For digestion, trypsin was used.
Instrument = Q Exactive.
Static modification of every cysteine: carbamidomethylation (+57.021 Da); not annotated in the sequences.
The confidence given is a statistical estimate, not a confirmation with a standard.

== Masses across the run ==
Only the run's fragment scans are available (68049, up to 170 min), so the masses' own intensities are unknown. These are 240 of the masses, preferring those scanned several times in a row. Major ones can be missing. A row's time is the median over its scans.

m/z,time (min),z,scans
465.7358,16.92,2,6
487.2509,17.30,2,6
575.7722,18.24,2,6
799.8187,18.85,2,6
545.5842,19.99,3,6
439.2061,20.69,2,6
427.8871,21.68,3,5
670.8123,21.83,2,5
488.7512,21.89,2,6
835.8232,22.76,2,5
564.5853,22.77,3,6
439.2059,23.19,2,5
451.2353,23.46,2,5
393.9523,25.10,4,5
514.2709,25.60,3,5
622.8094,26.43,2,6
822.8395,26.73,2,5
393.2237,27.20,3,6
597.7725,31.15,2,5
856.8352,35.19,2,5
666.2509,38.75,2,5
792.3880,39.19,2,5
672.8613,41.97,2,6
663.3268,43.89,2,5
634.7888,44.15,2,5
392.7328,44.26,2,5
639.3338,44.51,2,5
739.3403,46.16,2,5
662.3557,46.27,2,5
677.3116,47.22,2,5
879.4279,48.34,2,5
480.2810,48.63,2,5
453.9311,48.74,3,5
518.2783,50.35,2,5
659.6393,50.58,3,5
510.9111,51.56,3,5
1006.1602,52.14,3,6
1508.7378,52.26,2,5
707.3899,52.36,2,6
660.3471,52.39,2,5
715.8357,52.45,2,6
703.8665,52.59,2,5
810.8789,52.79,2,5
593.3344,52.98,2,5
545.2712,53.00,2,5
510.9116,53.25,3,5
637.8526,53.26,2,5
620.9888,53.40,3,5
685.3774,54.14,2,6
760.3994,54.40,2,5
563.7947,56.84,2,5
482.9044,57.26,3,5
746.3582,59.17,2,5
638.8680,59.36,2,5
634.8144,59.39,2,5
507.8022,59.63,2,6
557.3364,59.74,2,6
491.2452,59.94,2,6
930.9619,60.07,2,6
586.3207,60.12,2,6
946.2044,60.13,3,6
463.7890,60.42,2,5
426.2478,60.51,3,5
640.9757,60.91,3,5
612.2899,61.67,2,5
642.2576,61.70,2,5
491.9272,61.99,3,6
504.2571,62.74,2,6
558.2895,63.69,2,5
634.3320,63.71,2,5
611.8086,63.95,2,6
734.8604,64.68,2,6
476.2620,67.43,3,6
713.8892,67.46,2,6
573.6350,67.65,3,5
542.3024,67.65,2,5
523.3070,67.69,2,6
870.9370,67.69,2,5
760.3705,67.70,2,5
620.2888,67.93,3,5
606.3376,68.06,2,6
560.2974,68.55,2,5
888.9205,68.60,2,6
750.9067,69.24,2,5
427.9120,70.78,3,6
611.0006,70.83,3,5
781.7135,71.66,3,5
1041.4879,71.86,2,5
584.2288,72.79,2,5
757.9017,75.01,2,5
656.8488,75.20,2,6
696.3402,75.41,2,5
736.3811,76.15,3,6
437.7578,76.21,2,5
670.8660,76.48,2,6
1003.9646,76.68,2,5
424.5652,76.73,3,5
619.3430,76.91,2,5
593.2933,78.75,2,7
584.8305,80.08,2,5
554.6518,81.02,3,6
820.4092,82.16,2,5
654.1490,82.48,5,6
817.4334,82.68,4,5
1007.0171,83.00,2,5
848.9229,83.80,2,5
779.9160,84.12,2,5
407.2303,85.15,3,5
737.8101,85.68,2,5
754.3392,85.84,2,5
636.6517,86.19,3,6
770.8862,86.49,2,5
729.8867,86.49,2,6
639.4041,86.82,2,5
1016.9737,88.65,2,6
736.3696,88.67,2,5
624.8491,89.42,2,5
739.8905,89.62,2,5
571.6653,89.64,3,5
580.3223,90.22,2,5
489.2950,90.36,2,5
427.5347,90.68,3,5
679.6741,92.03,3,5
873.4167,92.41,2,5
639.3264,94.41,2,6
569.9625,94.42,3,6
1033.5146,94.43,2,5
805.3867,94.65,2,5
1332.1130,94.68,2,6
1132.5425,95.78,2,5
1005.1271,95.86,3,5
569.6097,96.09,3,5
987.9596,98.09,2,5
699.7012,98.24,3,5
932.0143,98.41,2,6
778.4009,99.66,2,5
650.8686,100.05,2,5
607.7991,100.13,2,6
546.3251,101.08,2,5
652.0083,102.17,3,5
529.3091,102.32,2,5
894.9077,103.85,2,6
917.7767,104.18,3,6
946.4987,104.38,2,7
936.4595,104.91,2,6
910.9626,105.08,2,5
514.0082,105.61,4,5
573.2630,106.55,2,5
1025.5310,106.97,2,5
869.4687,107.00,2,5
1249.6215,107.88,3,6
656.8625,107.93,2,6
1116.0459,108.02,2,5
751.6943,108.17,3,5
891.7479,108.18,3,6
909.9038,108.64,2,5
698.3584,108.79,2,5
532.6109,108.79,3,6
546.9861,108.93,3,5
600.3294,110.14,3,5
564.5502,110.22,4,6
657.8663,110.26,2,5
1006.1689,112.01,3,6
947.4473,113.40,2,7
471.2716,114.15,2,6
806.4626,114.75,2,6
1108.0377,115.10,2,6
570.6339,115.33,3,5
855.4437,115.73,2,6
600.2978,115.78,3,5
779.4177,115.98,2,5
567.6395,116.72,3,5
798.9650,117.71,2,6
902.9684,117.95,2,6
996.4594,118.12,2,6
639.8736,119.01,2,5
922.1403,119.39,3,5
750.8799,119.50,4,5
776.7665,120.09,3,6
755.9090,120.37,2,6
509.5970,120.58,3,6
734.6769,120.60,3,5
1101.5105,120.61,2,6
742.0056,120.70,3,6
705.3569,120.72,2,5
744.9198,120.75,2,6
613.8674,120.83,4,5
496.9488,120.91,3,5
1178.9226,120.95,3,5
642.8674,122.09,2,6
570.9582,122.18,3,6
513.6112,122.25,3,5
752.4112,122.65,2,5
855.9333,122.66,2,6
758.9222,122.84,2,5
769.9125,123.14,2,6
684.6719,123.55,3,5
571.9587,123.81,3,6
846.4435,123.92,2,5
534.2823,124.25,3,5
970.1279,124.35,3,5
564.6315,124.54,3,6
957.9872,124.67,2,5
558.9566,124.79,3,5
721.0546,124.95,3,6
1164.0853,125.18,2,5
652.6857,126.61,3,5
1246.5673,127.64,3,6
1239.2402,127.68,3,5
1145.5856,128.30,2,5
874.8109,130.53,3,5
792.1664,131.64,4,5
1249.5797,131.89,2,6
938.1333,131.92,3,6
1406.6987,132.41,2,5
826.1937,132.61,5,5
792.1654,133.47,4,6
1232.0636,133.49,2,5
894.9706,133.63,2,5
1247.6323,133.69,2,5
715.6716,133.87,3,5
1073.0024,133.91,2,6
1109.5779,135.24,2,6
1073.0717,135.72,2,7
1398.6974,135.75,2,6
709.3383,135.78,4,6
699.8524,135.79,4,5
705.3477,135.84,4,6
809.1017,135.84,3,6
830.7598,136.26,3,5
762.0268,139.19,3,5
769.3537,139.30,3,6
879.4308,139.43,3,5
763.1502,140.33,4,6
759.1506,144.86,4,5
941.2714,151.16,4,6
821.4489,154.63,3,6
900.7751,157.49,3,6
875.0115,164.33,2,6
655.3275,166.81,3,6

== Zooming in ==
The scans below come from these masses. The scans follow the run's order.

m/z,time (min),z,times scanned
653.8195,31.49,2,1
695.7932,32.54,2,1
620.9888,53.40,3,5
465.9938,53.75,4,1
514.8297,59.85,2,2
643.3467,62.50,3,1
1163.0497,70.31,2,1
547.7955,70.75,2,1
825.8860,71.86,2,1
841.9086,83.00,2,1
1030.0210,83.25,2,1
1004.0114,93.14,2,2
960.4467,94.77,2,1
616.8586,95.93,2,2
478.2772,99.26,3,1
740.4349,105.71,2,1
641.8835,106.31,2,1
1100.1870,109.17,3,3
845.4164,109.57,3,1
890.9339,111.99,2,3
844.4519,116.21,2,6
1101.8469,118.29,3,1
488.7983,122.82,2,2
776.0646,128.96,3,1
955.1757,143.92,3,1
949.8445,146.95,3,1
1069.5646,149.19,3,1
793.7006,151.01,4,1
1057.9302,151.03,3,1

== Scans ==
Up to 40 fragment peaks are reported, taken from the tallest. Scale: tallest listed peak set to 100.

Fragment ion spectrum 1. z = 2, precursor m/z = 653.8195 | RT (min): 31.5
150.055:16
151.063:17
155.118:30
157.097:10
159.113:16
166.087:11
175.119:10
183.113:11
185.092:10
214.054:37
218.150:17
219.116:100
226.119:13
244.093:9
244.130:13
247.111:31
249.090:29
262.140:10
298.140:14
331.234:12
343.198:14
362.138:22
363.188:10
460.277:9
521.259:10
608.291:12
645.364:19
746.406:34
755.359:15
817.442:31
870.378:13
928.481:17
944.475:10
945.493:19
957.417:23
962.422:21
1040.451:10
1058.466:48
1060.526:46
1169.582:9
Interpreted peaks: 218.150 = y2, 331.234 = y3, 460.277 = y4, 746.406 = y7, 817.442 = y8, 945.493 = y9, 1060.526 = y10, 247.111 = b2, 362.138 = b3, 928.481 = y9-NH3, 183.113 = b2-CH4SO, 298.140 = b3-CH4SO, 219.116 = a2, 244.093 = DQ internal
Top candidate: M[+15.9949]VDQATGQELAK
Est. probability: 0.99

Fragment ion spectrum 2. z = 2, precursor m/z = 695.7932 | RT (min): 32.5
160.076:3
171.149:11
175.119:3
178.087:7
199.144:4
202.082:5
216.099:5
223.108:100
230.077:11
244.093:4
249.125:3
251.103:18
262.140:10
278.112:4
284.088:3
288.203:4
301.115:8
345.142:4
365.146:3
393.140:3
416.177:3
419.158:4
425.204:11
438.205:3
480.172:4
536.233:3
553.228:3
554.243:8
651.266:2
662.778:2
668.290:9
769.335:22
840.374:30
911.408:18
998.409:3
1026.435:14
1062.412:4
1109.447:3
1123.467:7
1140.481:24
Interpreted peaks: 262.140 = y2, 425.204 = y3, 554.243 = y4, 668.290 = y5, 769.335 = y6, 840.374 = y7, 911.408 = y8, 1026.435 = y9, 1140.481 = y10, 251.103 = b2, 365.146 = b3, 480.172 = b4, 536.233 = y4-H2O, 651.266 = y5-NH3, 1123.467 = y10-NH3, 223.108 = a2, 202.082 = ND-CO internal, 216.099 = TN internal, 230.077 = ND internal, 244.093 = NE internal, 278.112 = YN internal, 301.115 = NDA internal, 345.142 = TNE internal, 393.140 = YND internal, 416.177 = ATNE internal
Top candidate: SYNDAATNEYDK
Est. probability: 0.99

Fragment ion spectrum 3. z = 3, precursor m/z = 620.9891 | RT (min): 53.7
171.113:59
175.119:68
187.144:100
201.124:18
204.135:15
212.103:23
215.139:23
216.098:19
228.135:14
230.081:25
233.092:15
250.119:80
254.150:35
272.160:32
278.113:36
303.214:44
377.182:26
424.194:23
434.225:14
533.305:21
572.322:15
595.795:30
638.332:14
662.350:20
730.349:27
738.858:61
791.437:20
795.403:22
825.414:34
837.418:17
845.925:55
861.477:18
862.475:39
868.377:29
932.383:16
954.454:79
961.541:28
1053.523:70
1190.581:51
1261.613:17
Interpreted peaks: 175.119 = y1, 303.214 = y2, 533.305 = y4, 662.350 = y5, 825.414 = y6, 954.454 = y7, 1053.523 = y8, 1190.581 = y9, 595.795 = y9++, 738.858 = y12++, 795.403 = y13++, 845.925 = y14++, 171.113 = b2, 272.160 = b3, 730.349 = y12-NH3++, 837.418 = y14-NH3++, 254.150 = b3-H2O, 187.144 = IT-CO internal, 215.139 = IT internal, 228.135 = IN internal, 424.194 = NATH internal
Top candidate: GITINATHVEYETEKR
Est. probability: 0.99

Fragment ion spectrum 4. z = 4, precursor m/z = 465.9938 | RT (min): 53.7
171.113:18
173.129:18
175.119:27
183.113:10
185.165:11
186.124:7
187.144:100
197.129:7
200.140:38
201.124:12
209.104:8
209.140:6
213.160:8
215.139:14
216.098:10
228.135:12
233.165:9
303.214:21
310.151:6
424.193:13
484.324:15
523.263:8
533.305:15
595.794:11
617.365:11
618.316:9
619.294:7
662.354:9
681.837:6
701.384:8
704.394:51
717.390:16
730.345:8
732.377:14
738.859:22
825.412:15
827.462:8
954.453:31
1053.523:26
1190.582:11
Same neutral mass as scan 3, in a different charge state and at about the same time. Recurring here: scan 3's y2, y4, y6, y7, y8, y9, y9++ and y12++.
Interpreted peaks: 175.119 = y1, 303.214 = y2, 533.305 = y4, 825.412 = y6, 954.453 = y7, 1053.523 = y8, 1190.582 = y9, 595.794 = y9++, 681.837 = y11++, 738.859 = y12++, 171.113 = b2, 730.345 = y12-NH3++, 310.151 = ATH internal, 424.193 = NATH internal
Top candidate: GITINATHVEYETEKR
Est. probability: 0.99

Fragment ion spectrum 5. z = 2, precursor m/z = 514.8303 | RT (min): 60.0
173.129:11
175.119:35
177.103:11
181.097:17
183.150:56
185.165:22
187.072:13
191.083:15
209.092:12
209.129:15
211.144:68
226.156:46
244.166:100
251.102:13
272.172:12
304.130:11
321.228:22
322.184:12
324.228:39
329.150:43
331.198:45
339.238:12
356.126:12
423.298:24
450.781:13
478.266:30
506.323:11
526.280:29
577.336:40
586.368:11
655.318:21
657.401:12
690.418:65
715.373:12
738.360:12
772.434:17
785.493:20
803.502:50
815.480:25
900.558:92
Interpreted peaks: 244.166 = y2, 331.198 = y3, 478.266 = y4, 577.336 = y5, 690.418 = y6, 803.502 = y7, 900.558 = y8, 450.781 = y8++, 226.156 = b2, 339.238 = b3, 785.493 = b7, 209.129 = b2-NH3, 321.228 = b3-H2O, 183.150 = PL-CO internal, 211.144 = PL internal, 324.228 = PLI internal, 423.298 = PLIV internal, 657.401 = PLIVFS internal
Top candidate: KPLIVFSPK
Est. probability: 0.99

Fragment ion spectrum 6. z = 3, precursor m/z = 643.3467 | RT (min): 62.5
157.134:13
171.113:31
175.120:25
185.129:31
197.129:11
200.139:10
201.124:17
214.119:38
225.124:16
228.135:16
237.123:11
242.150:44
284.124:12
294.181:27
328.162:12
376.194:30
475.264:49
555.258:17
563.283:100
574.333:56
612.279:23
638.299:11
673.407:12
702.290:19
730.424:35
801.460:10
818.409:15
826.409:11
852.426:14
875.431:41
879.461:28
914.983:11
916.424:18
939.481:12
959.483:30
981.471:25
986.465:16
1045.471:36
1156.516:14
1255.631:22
Interpreted peaks: 175.120 = y1, 376.194 = y4, 475.264 = y5, 574.333 = y6, 673.407 = y7, 730.424 = y8, 801.460 = y9, 879.461 = y18++, 914.983 = y19++, 171.113 = b2, 242.150 = b3, 826.409 = b8, 1255.631 = b13, 228.135 = AGV internal
Top candidate: VAASDRPELTSAGVVVSGGR
Est. probability: 0.99

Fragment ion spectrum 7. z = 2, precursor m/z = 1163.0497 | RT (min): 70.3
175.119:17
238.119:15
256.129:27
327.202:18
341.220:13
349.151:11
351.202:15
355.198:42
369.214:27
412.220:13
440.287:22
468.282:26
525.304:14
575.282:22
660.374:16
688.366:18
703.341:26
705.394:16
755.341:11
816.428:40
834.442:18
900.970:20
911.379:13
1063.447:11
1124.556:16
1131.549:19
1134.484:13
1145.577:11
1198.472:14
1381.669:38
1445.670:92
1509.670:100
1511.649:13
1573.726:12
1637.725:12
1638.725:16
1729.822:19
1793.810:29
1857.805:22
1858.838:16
Interpreted peaks: 175.119 = y1, 911.379 = y7, 1198.472 = y10, 1509.670 = y13, 755.341 = y13++, 1637.725 = y14, 1857.805 = y16, 369.214 = b4, 468.282 = b5, 525.304 = b6, 688.366 = b7, 816.428 = b8, 1063.447 = y9-CH4SO, 1134.484 = y10-CH4SO, 1445.670 = y13-CH4SO, 1573.726 = y14-CH4SO, 1793.810 = y16-CH4SO, 351.202 = b4-H2O, 1729.822 = b17-NH3, 341.220 = a4, 440.287 = a5, 660.374 = a7, 238.119 = PSA-H2O internal, 256.129 = PSA internal, 349.151 = GYQ internal, 355.198 = PSAV internal, 412.220 = PSAVG internal, 575.282 = PSAVGY internal, 1638.725 = y14 M+1
Top candidate: IPSAVGYQPTLATDM[+15.9949]GQM[+15.9949]QER
Est. probability: 0.90

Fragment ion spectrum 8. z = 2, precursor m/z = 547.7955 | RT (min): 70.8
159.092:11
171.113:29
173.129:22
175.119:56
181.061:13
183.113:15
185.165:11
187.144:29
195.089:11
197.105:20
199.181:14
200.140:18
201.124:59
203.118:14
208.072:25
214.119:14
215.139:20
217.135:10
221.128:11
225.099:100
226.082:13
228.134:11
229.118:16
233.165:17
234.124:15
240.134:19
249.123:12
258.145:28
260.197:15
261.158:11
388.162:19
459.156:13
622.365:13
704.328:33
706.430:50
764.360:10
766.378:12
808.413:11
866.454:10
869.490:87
Interpreted peaks: 175.119 = y1, 706.430 = y6, 869.490 = y7, 225.099 = b2, 388.162 = b3, 197.105 = a2
Top candidate: SHYGLTFIR picked at isotope +1
Est. probability: 0.45

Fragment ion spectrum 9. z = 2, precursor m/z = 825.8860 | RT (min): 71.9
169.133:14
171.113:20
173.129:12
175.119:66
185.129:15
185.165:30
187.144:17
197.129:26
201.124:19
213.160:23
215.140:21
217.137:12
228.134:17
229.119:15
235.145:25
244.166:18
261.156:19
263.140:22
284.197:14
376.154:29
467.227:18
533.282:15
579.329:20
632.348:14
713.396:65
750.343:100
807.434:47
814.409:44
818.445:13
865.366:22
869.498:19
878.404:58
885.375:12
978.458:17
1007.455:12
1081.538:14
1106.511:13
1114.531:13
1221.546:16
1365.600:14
Interpreted peaks: 175.119 = y1, 467.227 = y3, 750.343 = y6, 865.366 = y7, 978.458 = y8, 1106.511 = y10, 1221.546 = y11, 1365.600 = y13, 215.140 = b2, 197.129 = b2-H2O, 187.144 = a2
Top candidate: LTAGSN[+0.9840]GALDPADYER
Est. probability: 0.99

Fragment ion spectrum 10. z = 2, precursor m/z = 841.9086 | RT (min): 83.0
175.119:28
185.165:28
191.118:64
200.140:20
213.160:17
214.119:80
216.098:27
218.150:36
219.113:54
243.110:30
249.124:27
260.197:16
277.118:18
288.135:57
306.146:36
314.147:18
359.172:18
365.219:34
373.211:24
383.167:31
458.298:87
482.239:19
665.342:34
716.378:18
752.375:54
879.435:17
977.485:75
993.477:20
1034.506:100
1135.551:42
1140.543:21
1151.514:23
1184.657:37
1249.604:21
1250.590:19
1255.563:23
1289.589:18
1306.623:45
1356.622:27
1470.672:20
Interpreted peaks: 218.150 = y2, 365.219 = y3, 665.342 = y6, 752.375 = y7, 977.485 = y9, 1034.506 = y10, 1135.551 = y11, 1249.604 = y12, 1306.623 = y13, 219.113 = b2, 306.146 = b3, 200.140 = y2-H2O, 1289.589 = y13-NH3, 288.135 = b3-H2O, 359.172 = b4-H2O, 191.118 = a2, 216.098 = NT internal, 243.110 = AGN internal
Top candidate: AFSAGNTGPQSGGWFAK
Est. probability: 0.99

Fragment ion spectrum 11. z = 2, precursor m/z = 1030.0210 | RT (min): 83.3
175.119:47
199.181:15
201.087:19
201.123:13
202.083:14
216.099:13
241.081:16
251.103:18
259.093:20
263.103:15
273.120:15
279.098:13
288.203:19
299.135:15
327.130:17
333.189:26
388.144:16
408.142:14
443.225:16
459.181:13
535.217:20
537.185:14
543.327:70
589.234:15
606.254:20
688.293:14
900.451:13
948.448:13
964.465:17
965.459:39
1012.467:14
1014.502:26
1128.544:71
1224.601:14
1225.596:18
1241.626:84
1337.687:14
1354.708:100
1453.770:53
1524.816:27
Interpreted peaks: 175.119 = y1, 333.189 = y3, 543.327 = y5, 900.451 = y8, 1014.502 = y9, 1128.544 = y10, 1241.626 = y11, 1354.708 = y12, 1453.770 = y13, 1524.816 = y14, 263.103 = b2, 535.217 = b5, 606.254 = b6, 1224.601 = y11-NH3, 1337.687 = y12-NH3, 688.293 = b7-NH3, 202.083 = SN internal, 273.120 = SNA internal, 388.144 = DSNA internal, 1225.596 = y11-NH3 M+1
Top candidate: FDSNAAVILNNNNEPIGTR
Est. probability: 0.99

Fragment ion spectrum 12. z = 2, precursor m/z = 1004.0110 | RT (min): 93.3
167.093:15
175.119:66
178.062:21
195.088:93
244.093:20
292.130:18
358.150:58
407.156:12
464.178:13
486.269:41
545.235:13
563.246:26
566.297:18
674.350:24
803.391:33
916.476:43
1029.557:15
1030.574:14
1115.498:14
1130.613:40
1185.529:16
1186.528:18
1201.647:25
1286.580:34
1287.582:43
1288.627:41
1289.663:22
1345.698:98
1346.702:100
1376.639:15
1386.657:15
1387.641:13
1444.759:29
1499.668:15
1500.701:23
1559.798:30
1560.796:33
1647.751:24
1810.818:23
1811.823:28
Interpreted peaks: 175.119 = y1, 486.269 = y4, 674.350 = y6, 803.391 = y7, 916.476 = y8, 1029.557 = y9, 1130.613 = y10, 1201.647 = y11, 1345.698 = y13, 1444.759 = y14, 1559.798 = y15, 563.246 = b5, 545.235 = b5-H2O, 407.156 = YQD internal, 464.178 = GYQD internal, 1346.702 = y13 M+1, 1560.796 = y15 M+1
Top candidate: VGYQDVGSATILESTPVDR
Est. probability: 0.99

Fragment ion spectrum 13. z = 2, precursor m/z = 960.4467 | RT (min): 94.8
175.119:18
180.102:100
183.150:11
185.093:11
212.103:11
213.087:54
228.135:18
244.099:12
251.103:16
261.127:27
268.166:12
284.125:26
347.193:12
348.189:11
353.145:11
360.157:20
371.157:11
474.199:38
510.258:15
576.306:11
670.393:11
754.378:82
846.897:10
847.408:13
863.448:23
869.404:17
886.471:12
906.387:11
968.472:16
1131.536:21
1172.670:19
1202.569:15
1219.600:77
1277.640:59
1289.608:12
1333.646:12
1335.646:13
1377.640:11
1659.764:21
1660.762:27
Interpreted peaks: 347.193 = y3, 510.258 = y4, 754.378 = y6, 869.404 = y7, 968.472 = y8, 1131.536 = y9, 1202.569 = y10, 1289.608 = y11, 1659.764 = y15, 261.127 = b2, 284.125 = PDA internal, 360.157 = DPF internal, 371.157 = PDAS internal, 1660.762 = y15 M+1
Top candidate: LM[+15.9949]PDASSAYVDPFYAEK
Est. probability: 0.99

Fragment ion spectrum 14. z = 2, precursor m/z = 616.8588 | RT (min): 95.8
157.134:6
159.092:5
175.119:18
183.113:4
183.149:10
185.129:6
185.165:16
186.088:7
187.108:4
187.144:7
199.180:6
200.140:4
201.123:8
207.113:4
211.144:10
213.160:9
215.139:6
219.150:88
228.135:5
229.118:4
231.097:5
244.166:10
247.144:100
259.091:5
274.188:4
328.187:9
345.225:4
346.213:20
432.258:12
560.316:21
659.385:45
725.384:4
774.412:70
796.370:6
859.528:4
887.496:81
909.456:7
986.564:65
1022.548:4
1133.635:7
Interpreted peaks: 175.119 = y1, 274.188 = y2, 345.225 = y3, 432.258 = y4, 560.316 = y5, 659.385 = y6, 774.412 = y7, 887.496 = y8, 986.564 = y9, 1133.635 = y10, 247.144 = b2, 346.213 = b3, 219.150 = a2, 185.165 = VL-CO internal, 200.140 = VQ-CO internal, 201.123 = LD-CO internal, 213.160 = VL internal, 228.135 = VQ internal, 229.118 = LD internal, 328.187 = VLD internal
Top candidate: VFVLDVQSAVR
Est. probability: 0.99

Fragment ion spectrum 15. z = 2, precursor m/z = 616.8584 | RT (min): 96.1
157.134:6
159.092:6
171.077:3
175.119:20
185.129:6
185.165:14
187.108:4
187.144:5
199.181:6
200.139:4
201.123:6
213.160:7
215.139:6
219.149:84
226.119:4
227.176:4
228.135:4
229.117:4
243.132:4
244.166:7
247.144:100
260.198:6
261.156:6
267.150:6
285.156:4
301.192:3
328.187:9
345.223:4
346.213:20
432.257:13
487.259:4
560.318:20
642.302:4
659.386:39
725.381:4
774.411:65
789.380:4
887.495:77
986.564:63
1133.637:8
The same precursor as scan 14 and at about the same time. Shared peaks include that scan's y3, y4, y5, y6, y7, y8, y9 and y10.
Interpreted peaks: 175.119 = y1, 345.223 = y3, 432.257 = y4, 560.318 = y5, 659.386 = y6, 774.411 = y7, 887.495 = y8, 986.564 = y9, 1133.637 = y10, 247.144 = b2, 346.213 = b3, 219.149 = a2, 185.165 = VL-CO internal, 200.139 = VQ-CO internal, 201.123 = LD-CO internal, 213.160 = VL internal, 228.135 = VQ internal, 229.117 = LD internal, 328.187 = VLD internal
Top candidate: VFVLDVQSAVR
Est. probability: 0.99

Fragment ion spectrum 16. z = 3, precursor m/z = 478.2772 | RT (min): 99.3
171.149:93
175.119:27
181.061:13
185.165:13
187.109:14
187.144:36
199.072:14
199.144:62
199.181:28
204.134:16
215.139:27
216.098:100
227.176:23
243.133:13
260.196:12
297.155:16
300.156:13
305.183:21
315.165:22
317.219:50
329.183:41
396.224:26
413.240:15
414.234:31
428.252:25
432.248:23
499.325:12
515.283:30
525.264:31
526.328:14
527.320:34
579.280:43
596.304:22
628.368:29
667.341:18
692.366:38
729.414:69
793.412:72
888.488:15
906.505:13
Interpreted peaks: 260.196 = y2, 317.219 = y3, 432.248 = y4, 579.280 = y5, 692.366 = y6, 793.412 = y7, 906.505 = y8, 199.144 = b2, 414.234 = b4, 527.320 = b5, 515.283 = y5-CH4SO, 628.368 = y6-CH4SO, 729.414 = y7-CH4SO, 888.488 = y8-H2O, 396.224 = b4-H2O, 171.149 = a2, 499.325 = a5, 187.109 = VS internal, 187.144 = LT-CO internal, 199.181 = LL-CO internal, 215.139 = LT internal, 216.098 = SQ internal, 227.176 = LL internal, 297.155 = VSQ-H2O internal, 315.165 = VSQ internal, 329.183 = SQL internal, 428.252 = VSQL internal
Top candidate: VVSQLLTLM[+15.9949]DGLK
Est. probability: 0.99

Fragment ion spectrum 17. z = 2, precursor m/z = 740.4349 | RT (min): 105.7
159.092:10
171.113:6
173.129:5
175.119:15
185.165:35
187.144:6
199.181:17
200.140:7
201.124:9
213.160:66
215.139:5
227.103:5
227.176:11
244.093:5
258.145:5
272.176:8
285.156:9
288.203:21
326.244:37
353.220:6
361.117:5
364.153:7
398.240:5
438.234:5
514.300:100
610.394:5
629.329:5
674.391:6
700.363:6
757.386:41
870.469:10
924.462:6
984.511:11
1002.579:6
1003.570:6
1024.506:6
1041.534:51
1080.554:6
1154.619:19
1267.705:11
Interpreted peaks: 175.119 = y1, 288.203 = y2, 514.300 = y4, 629.329 = y5, 700.363 = y6, 757.386 = y7, 870.469 = y8, 984.511 = y9, 1041.534 = y10, 1154.619 = y11, 1267.705 = y12, 213.160 = b2, 326.244 = b3, 610.394 = b6, 1024.506 = y10-NH3, 185.165 = a2, 171.113 = IG internal, 199.181 = IL-CO internal, 227.103 = PE internal, 227.176 = IL internal, 244.093 = GAD internal, 285.156 = IGN internal, 398.240 = LIGN internal
Top candidate: VILIGNLGADPEIR
Est. probability: 0.99

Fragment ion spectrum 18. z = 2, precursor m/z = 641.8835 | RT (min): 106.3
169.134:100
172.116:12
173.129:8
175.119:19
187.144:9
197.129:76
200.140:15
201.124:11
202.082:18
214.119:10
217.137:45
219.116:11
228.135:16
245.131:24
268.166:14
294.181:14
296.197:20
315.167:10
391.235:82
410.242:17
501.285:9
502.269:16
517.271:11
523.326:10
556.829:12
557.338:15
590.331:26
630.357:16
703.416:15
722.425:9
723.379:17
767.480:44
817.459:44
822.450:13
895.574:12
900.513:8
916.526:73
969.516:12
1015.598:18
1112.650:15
Interpreted peaks: 294.181 = y2, 391.235 = y3, 590.331 = y5, 703.416 = y6, 817.459 = y7, 916.526 = y8, 1015.598 = y9, 1112.650 = y10, 556.829 = y10++, 268.166 = b3, 501.285 = y4-H2O, 502.269 = y4-NH3, 296.197 = PVV internal, 410.242 = PVVN internal, 523.326 = PVVNI internal
Top candidate: GLPVVNIAQPFK
Est. probability: 0.99

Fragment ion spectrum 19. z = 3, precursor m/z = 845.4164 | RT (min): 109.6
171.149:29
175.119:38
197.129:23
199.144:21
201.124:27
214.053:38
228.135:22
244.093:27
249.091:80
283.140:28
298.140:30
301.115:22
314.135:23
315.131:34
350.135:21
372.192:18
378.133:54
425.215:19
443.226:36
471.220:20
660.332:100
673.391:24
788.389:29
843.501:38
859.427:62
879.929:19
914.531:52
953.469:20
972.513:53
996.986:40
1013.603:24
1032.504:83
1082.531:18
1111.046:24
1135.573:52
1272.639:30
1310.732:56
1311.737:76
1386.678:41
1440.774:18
Interpreted peaks: nothing assigned
Top candidate: no confident match

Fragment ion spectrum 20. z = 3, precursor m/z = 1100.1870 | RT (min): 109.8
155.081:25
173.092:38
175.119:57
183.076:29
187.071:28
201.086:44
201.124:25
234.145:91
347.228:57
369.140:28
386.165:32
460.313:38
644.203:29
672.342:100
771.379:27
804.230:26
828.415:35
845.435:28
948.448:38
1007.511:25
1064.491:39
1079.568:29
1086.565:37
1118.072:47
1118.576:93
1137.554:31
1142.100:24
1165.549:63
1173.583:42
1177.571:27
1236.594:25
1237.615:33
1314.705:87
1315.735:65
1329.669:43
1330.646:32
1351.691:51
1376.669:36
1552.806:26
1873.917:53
Interpreted peaks: 234.145 = y2, 347.228 = y3, 460.313 = y4, 1079.568 = y11, 1351.691 = y15, 1118.072 = y23++, 201.086 = b2, 1007.511 = y21-NH3++, 1173.583 = y24-NH3++, 183.076 = b2-H2O, 369.140 = b4-H2O, 644.203 = b6-H2O, 804.230 = b7-H2O, 173.092 = a2, 1118.576 = y23++ M+1
Top candidate: EAEGCDCLQGFQITHSLGGGTGSGM[+15.9949]GTLLISK picked at isotope +1
Est. probability: 0.35
Other contenders: EAEGCDCLQ[+0.9840]GFQITHSLGGGTGSGM[+15.9949]GTLLISK (prob. 0.10); EAEGCDCLQGFQ[+0.9840]ITHSLGGGTGSGM[+15.9949]GTLLISK (prob. 0.05)

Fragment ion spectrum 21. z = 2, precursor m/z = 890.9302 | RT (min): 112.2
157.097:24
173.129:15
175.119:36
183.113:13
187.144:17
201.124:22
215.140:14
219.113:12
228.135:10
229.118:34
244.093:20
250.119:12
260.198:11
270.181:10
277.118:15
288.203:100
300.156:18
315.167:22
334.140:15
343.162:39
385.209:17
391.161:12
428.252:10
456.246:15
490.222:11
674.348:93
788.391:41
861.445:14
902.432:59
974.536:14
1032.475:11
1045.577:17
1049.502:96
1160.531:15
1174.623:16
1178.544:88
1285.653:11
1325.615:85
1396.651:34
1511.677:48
Interpreted peaks: 175.119 = y1, 288.203 = y2, 674.348 = y6, 788.391 = y7, 902.432 = y8, 1049.502 = y9, 1178.544 = y10, 1325.615 = y11, 1396.651 = y12, 1511.677 = y13, 157.097 = b2, 270.181 = b3, 385.209 = b4, 456.246 = b5, 1032.475 = y9-NH3, 1160.531 = y10-H2O, 428.252 = a5, 201.124 = ID-CO internal, 219.113 = AF internal, 229.118 = ID internal, 277.118 = FE internal, 300.156 = IDA internal, 334.140 = DAF internal, 391.161 = EFN internal
Top candidate: GVIDAFEFNNPSSDLR
Est. probability: 0.99

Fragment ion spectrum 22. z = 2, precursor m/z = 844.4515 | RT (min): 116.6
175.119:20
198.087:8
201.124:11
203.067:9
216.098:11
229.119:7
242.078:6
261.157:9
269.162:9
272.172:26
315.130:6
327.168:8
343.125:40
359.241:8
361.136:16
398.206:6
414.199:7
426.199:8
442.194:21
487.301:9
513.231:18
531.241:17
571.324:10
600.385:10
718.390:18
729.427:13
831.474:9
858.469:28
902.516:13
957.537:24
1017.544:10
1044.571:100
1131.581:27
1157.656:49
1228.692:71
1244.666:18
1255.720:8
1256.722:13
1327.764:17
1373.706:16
Interpreted peaks: 175.119 = y1, 272.172 = y2, 571.324 = y5, 718.390 = y6, 831.474 = y7, 902.516 = y8, 1017.544 = y9, 1131.581 = y10, 1244.666 = y11, 1373.706 = y12, 216.098 = b3, 198.087 = b3-H2O, 426.199 = b5-H2O, 414.199 = LNDA internal
Top candidate: AGSVELNDAIFGLEPR
Est. probability: 0.90

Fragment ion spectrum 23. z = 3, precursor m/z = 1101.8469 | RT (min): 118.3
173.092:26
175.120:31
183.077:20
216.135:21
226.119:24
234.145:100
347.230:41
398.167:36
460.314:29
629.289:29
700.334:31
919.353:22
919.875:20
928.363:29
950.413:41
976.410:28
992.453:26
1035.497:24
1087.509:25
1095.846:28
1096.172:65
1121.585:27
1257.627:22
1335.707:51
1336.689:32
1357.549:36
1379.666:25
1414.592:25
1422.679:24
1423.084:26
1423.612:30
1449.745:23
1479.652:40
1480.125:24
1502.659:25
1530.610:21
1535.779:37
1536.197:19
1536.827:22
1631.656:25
Interpreted peaks: 234.145 = y2, 347.230 = y3, 460.314 = y4, 1335.707 = y15, 1530.610 = b13, 1631.656 = b14, 928.363 = b16++, 216.135 = y2-H2O, 183.077 = b2-H2O, 919.353 = b16-H2O++, 919.875 = b16-NH3++, 976.410 = b17-NH3++, 1357.549 = b27-NH3++, 173.092 = a2, 1095.846 = p-H2O+++, 1096.172 = p-NH3+++
Top candidate: EAEGCDCLQGFQITHSLGGGTGSGMGTLLISK with a sodium ion in place of a proton (+21.982 Da) (unlocalised)
Est. probability: 0.40

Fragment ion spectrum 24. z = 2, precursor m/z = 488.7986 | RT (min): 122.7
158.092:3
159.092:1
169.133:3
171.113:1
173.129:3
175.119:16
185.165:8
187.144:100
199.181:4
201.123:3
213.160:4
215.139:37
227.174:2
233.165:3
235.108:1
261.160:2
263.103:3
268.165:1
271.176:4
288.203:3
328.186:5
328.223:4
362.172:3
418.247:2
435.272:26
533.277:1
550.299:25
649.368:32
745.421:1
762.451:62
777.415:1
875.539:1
Interpreted peaks: 175.119 = y1, 288.203 = y2, 435.272 = y3, 550.299 = y4, 649.368 = y5, 762.451 = y6, 875.539 = y7, 215.139 = b2, 328.223 = b3, 158.092 = y1-NH3, 271.176 = y2-NH3, 418.247 = y3-NH3, 533.277 = y4-NH3, 745.421 = y6-NH3, 187.144 = a2, 185.165 = LV-CO internal, 199.181 = LL-CO internal, 213.160 = LV internal, 227.174 = LL internal, 233.165 = FL-CO internal, 235.108 = DF-CO internal, 261.160 = FL internal, 263.103 = DF internal, 328.186 = LVD internal, 362.172 = VDF internal
Top candidate: TLLVDFLR
Est. probability: 0.99

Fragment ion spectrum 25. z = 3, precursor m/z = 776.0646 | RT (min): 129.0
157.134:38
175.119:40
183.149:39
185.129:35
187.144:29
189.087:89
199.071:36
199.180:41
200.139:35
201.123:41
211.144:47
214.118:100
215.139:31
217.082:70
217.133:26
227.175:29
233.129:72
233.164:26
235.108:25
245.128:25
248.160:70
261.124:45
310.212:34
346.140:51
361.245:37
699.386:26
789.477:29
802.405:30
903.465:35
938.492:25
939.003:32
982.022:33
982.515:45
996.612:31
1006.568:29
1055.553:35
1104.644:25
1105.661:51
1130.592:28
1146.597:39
Interpreted peaks: 248.160 = y2, 361.245 = y3, 1146.597 = y11, 938.492 = y18++, 982.022 = y19++, 1055.553 = y20++, 217.082 = b2, 802.405 = y15-NH3++, 199.071 = b2-H2O, 346.140 = b3-H2O, 189.087 = a2, 982.515 = y19++ M+1
Top candidate: DTFSAAIQSMKDDGSLNALITK
Est. probability: 0.90

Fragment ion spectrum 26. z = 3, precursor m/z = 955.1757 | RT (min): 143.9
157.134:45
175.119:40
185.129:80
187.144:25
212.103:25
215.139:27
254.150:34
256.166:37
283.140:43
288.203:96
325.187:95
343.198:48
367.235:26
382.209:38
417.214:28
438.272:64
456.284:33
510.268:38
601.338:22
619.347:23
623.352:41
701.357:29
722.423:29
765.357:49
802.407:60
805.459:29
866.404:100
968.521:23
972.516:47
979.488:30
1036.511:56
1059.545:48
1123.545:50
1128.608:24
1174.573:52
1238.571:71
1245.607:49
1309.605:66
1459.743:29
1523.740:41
Interpreted peaks: 175.119 = y1, 288.203 = y2, 765.357 = y6, 866.404 = y7, 979.488 = y8, 1036.511 = y9, 1123.545 = y10, 1238.571 = y11, 1309.605 = y12, 1523.740 = y14, 185.129 = b2, 256.166 = b3, 343.198 = b4, 456.284 = b5, 619.347 = b6, 1128.608 = b11, 701.357 = y6-CH4SO, 802.407 = y7-CH4SO, 972.516 = y9-CH4SO, 1059.545 = y10-CH4SO, 1174.573 = y11-CH4SO, 1245.607 = y12-CH4SO, 1459.743 = y14-CH4SO, 325.187 = b4-H2O, 438.272 = b5-H2O, 601.338 = b6-H2O, 157.134 = a2, 187.144 = TL-CO internal, 212.103 = PN internal, 215.139 = TL internal, 283.140 = PNA internal, 382.209 = PNAV internal, 510.268 = PNAVQ internal, 623.352 = PNAVQL internal
Top candidate: ALASIYPNAVQLVTLADSGITSM[+15.9949]QDLR
Est. probability: 0.99

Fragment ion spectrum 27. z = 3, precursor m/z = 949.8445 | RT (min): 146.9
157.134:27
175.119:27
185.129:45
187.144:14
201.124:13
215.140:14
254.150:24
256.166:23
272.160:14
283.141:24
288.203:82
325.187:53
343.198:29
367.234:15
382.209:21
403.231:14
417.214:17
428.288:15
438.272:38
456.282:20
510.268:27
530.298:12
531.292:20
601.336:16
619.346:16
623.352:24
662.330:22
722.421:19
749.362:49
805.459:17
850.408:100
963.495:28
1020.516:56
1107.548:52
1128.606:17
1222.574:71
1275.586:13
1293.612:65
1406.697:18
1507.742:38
Against scan 26, this peptide measures about 15.99 Da lighter. Shared peaks include that scan's b2, b3, b4, b5, b6, b11, y1 and y2. Shifted by that mass: that scan's y6 to 749.362, y7 to 850.408, y8 to 963.495, y9 to 1020.516, y10 to 1107.548.
Interpreted peaks: 175.119 = y1, 288.203 = y2, 403.231 = y3, 531.292 = y4, 662.330 = y5, 749.362 = y6, 850.408 = y7, 963.495 = y8, 1020.516 = y9, 1107.548 = y10, 1222.574 = y11, 1293.612 = y12, 1406.697 = y13, 1507.742 = y14, 185.129 = b2, 256.166 = b3, 343.198 = b4, 456.282 = b5, 619.346 = b6, 1128.606 = b11, 325.187 = b4-H2O, 438.272 = b5-H2O, 601.336 = b6-H2O, 157.134 = a2, 428.288 = a5, 187.144 = TL-CO internal, 201.124 = SI internal, 215.140 = TL internal, 254.150 = LAS-H2O internal, 272.160 = LAS internal, 283.141 = PNA internal, 382.209 = PNAV internal, 510.268 = PNAVQ internal, 623.352 = PNAVQL internal
Top candidate: ALASIYPNAVQLVTLADSGITSMQDLR
Est. probability: 0.99

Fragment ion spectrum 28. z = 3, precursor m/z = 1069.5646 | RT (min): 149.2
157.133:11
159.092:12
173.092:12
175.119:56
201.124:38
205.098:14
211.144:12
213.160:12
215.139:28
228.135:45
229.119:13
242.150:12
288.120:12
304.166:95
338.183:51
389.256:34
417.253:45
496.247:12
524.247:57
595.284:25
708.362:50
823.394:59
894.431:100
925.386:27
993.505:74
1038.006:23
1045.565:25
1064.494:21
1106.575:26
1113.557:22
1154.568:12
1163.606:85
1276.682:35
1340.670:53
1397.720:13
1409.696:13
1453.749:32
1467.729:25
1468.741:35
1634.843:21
Interpreted peaks: 175.119 = y1, 338.183 = y2, 524.247 = y4, 595.284 = y5, 708.362 = y6, 823.394 = y7, 894.431 = y8, 993.505 = y9, 1106.575 = y10, 1163.606 = y11, 1276.682 = y12, 1634.843 = y16, 205.098 = b2, 304.166 = b3, 417.253 = b4, 1113.557 = b11, 389.256 = a4, 173.092 = TA internal, 201.124 = VT internal, 211.144 = LP internal, 213.160 = VL internal, 228.135 = NI internal, 229.119 = DL internal, 242.150 = ALG internal, 288.120 = TAD internal
Top candidate: FGVLPGNNINSGPGFVTADALGLVADLAGEYR picked at isotope +2
Est. probability: 0.90

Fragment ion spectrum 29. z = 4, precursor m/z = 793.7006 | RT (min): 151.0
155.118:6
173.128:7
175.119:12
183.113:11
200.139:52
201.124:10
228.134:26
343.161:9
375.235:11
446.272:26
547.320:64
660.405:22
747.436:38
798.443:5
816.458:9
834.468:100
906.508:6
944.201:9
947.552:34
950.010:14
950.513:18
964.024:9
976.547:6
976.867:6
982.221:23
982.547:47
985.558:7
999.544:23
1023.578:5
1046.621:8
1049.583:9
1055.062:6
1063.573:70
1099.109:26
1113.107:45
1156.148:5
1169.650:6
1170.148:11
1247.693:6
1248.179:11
Interpreted peaks: 175.119 = y1, 375.235 = y3, 446.272 = y4, 547.320 = y5, 660.405 = y6, 747.436 = y7, 834.468 = y8, 947.552 = y9, 1046.621 = y10, 982.221 = y26+++, 228.134 = b2, 343.161 = b3, 964.024 = b16++, 999.544 = b17++, 1063.573 = b18++, 1113.107 = b19++, 1169.650 = b20++, 816.458 = y8-H2O, 1055.062 = b18-NH3++, 1248.179 = b22-NH3++, 200.139 = a2, 173.128 = IS-CO internal, 183.113 = IS-H2O internal, 201.124 = IS internal, 982.547 = y26+++ M+1, 1170.148 = b20++ M+1
Top candidate: NLDIERPTYTNLNRLIAQVISSLTASLR
Est. probability: 0.90

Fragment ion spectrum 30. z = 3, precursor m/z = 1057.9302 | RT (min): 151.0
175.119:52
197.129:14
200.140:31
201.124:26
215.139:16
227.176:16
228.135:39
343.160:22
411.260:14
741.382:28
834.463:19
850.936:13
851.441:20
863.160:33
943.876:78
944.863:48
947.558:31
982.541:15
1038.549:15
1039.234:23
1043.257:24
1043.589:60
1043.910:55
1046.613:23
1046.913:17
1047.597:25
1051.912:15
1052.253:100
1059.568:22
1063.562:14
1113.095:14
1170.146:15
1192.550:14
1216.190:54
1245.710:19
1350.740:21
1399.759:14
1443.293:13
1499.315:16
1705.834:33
The same neutral mass as scan 29, at another charge and at about the same time. Recurring here: scan 29's b2, b3, b18++, b19++, y1, y8, y9 and y10.
Interpreted peaks: 175.119 = y1, 834.463 = y8, 947.558 = y9, 1046.613 = y10, 1245.710 = y12, 1216.190 = y22++, 228.135 = b2, 343.160 = b3, 741.382 = b6, 850.936 = b14++, 1063.562 = b18++, 1113.095 = b19++, 1499.315 = b27++, 200.140 = a2, 1051.912 = p-H2O+++, 1052.253 = p-NH3+++, 197.129 = LT-H2O internal, 201.124 = IS internal, 215.139 = LT internal, 227.176 = LI internal, 851.441 = b14++ M+1
Top candidate: NLDIERPTYTNLNRLIAQVISSLTASLR
Est. probability: 0.90

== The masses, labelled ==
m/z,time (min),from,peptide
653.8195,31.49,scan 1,M[+15.9949]VDQATGQELAK
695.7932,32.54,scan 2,SYNDAATNEYDK
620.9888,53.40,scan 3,GITINATHVEYETEKR
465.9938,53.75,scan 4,GITINATHVEYETEKR
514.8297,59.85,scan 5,KPLIVFSPK
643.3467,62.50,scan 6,VAASDRPELTSAGVVVSGGR
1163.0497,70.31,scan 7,IPSAVGYQPTLATDM[+15.9949]GQM[+15.9949]QER
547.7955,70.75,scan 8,SHYGLTFIR picked at isotope +1 (only a guess)
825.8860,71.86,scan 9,LTAGSN[+0.9840]GALDPADYER
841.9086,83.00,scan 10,AFSAGNTGPQSGGWFAK
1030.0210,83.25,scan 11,FDSNAAVILNNNNEPIGTR
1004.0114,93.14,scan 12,VGYQDVGSATILESTPVDR
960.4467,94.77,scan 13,LM[+15.9949]PDASSAYVDPFYAEK
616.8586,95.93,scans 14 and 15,VFVLDVQSAVR
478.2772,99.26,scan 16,VVSQLLTLM[+15.9949]DGLK
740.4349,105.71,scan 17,VILIGNLGADPEIR
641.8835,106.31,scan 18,GLPVVNIAQPFK
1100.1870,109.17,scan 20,EAEGCDCLQGFQITHSLGGGTGSGM[+15.9949]GTLLISK picked at isotope +1 (only a guess)
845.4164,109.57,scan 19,unlabelled
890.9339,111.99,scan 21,GVIDAFEFNNPSSDLR
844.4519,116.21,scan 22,AGSVELNDAIFGLEPR
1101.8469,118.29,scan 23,EAEGCDCLQGFQITHSLGGGTGSGMGTLLISK with a sodium ion in place of a proton (+21.982 Da); the site is not settled (only a guess)
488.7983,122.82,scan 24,TLLVDFLR
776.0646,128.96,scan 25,DTFSAAIQSMKDDGSLNALITK
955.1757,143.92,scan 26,ALASIYPNAVQLVTLADSGITSM[+15.9949]QDLR
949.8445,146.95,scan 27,ALASIYPNAVQLVTLADSGITSMQDLR
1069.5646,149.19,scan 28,FGVLPGNNINSGPGFVTADALGLVADLAGEYR picked at isotope +2
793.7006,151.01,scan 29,NLDIERPTYTNLNRLIAQVISSLTASLR
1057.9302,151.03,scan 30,NLDIERPTYTNLNRLIAQVISSLTASLR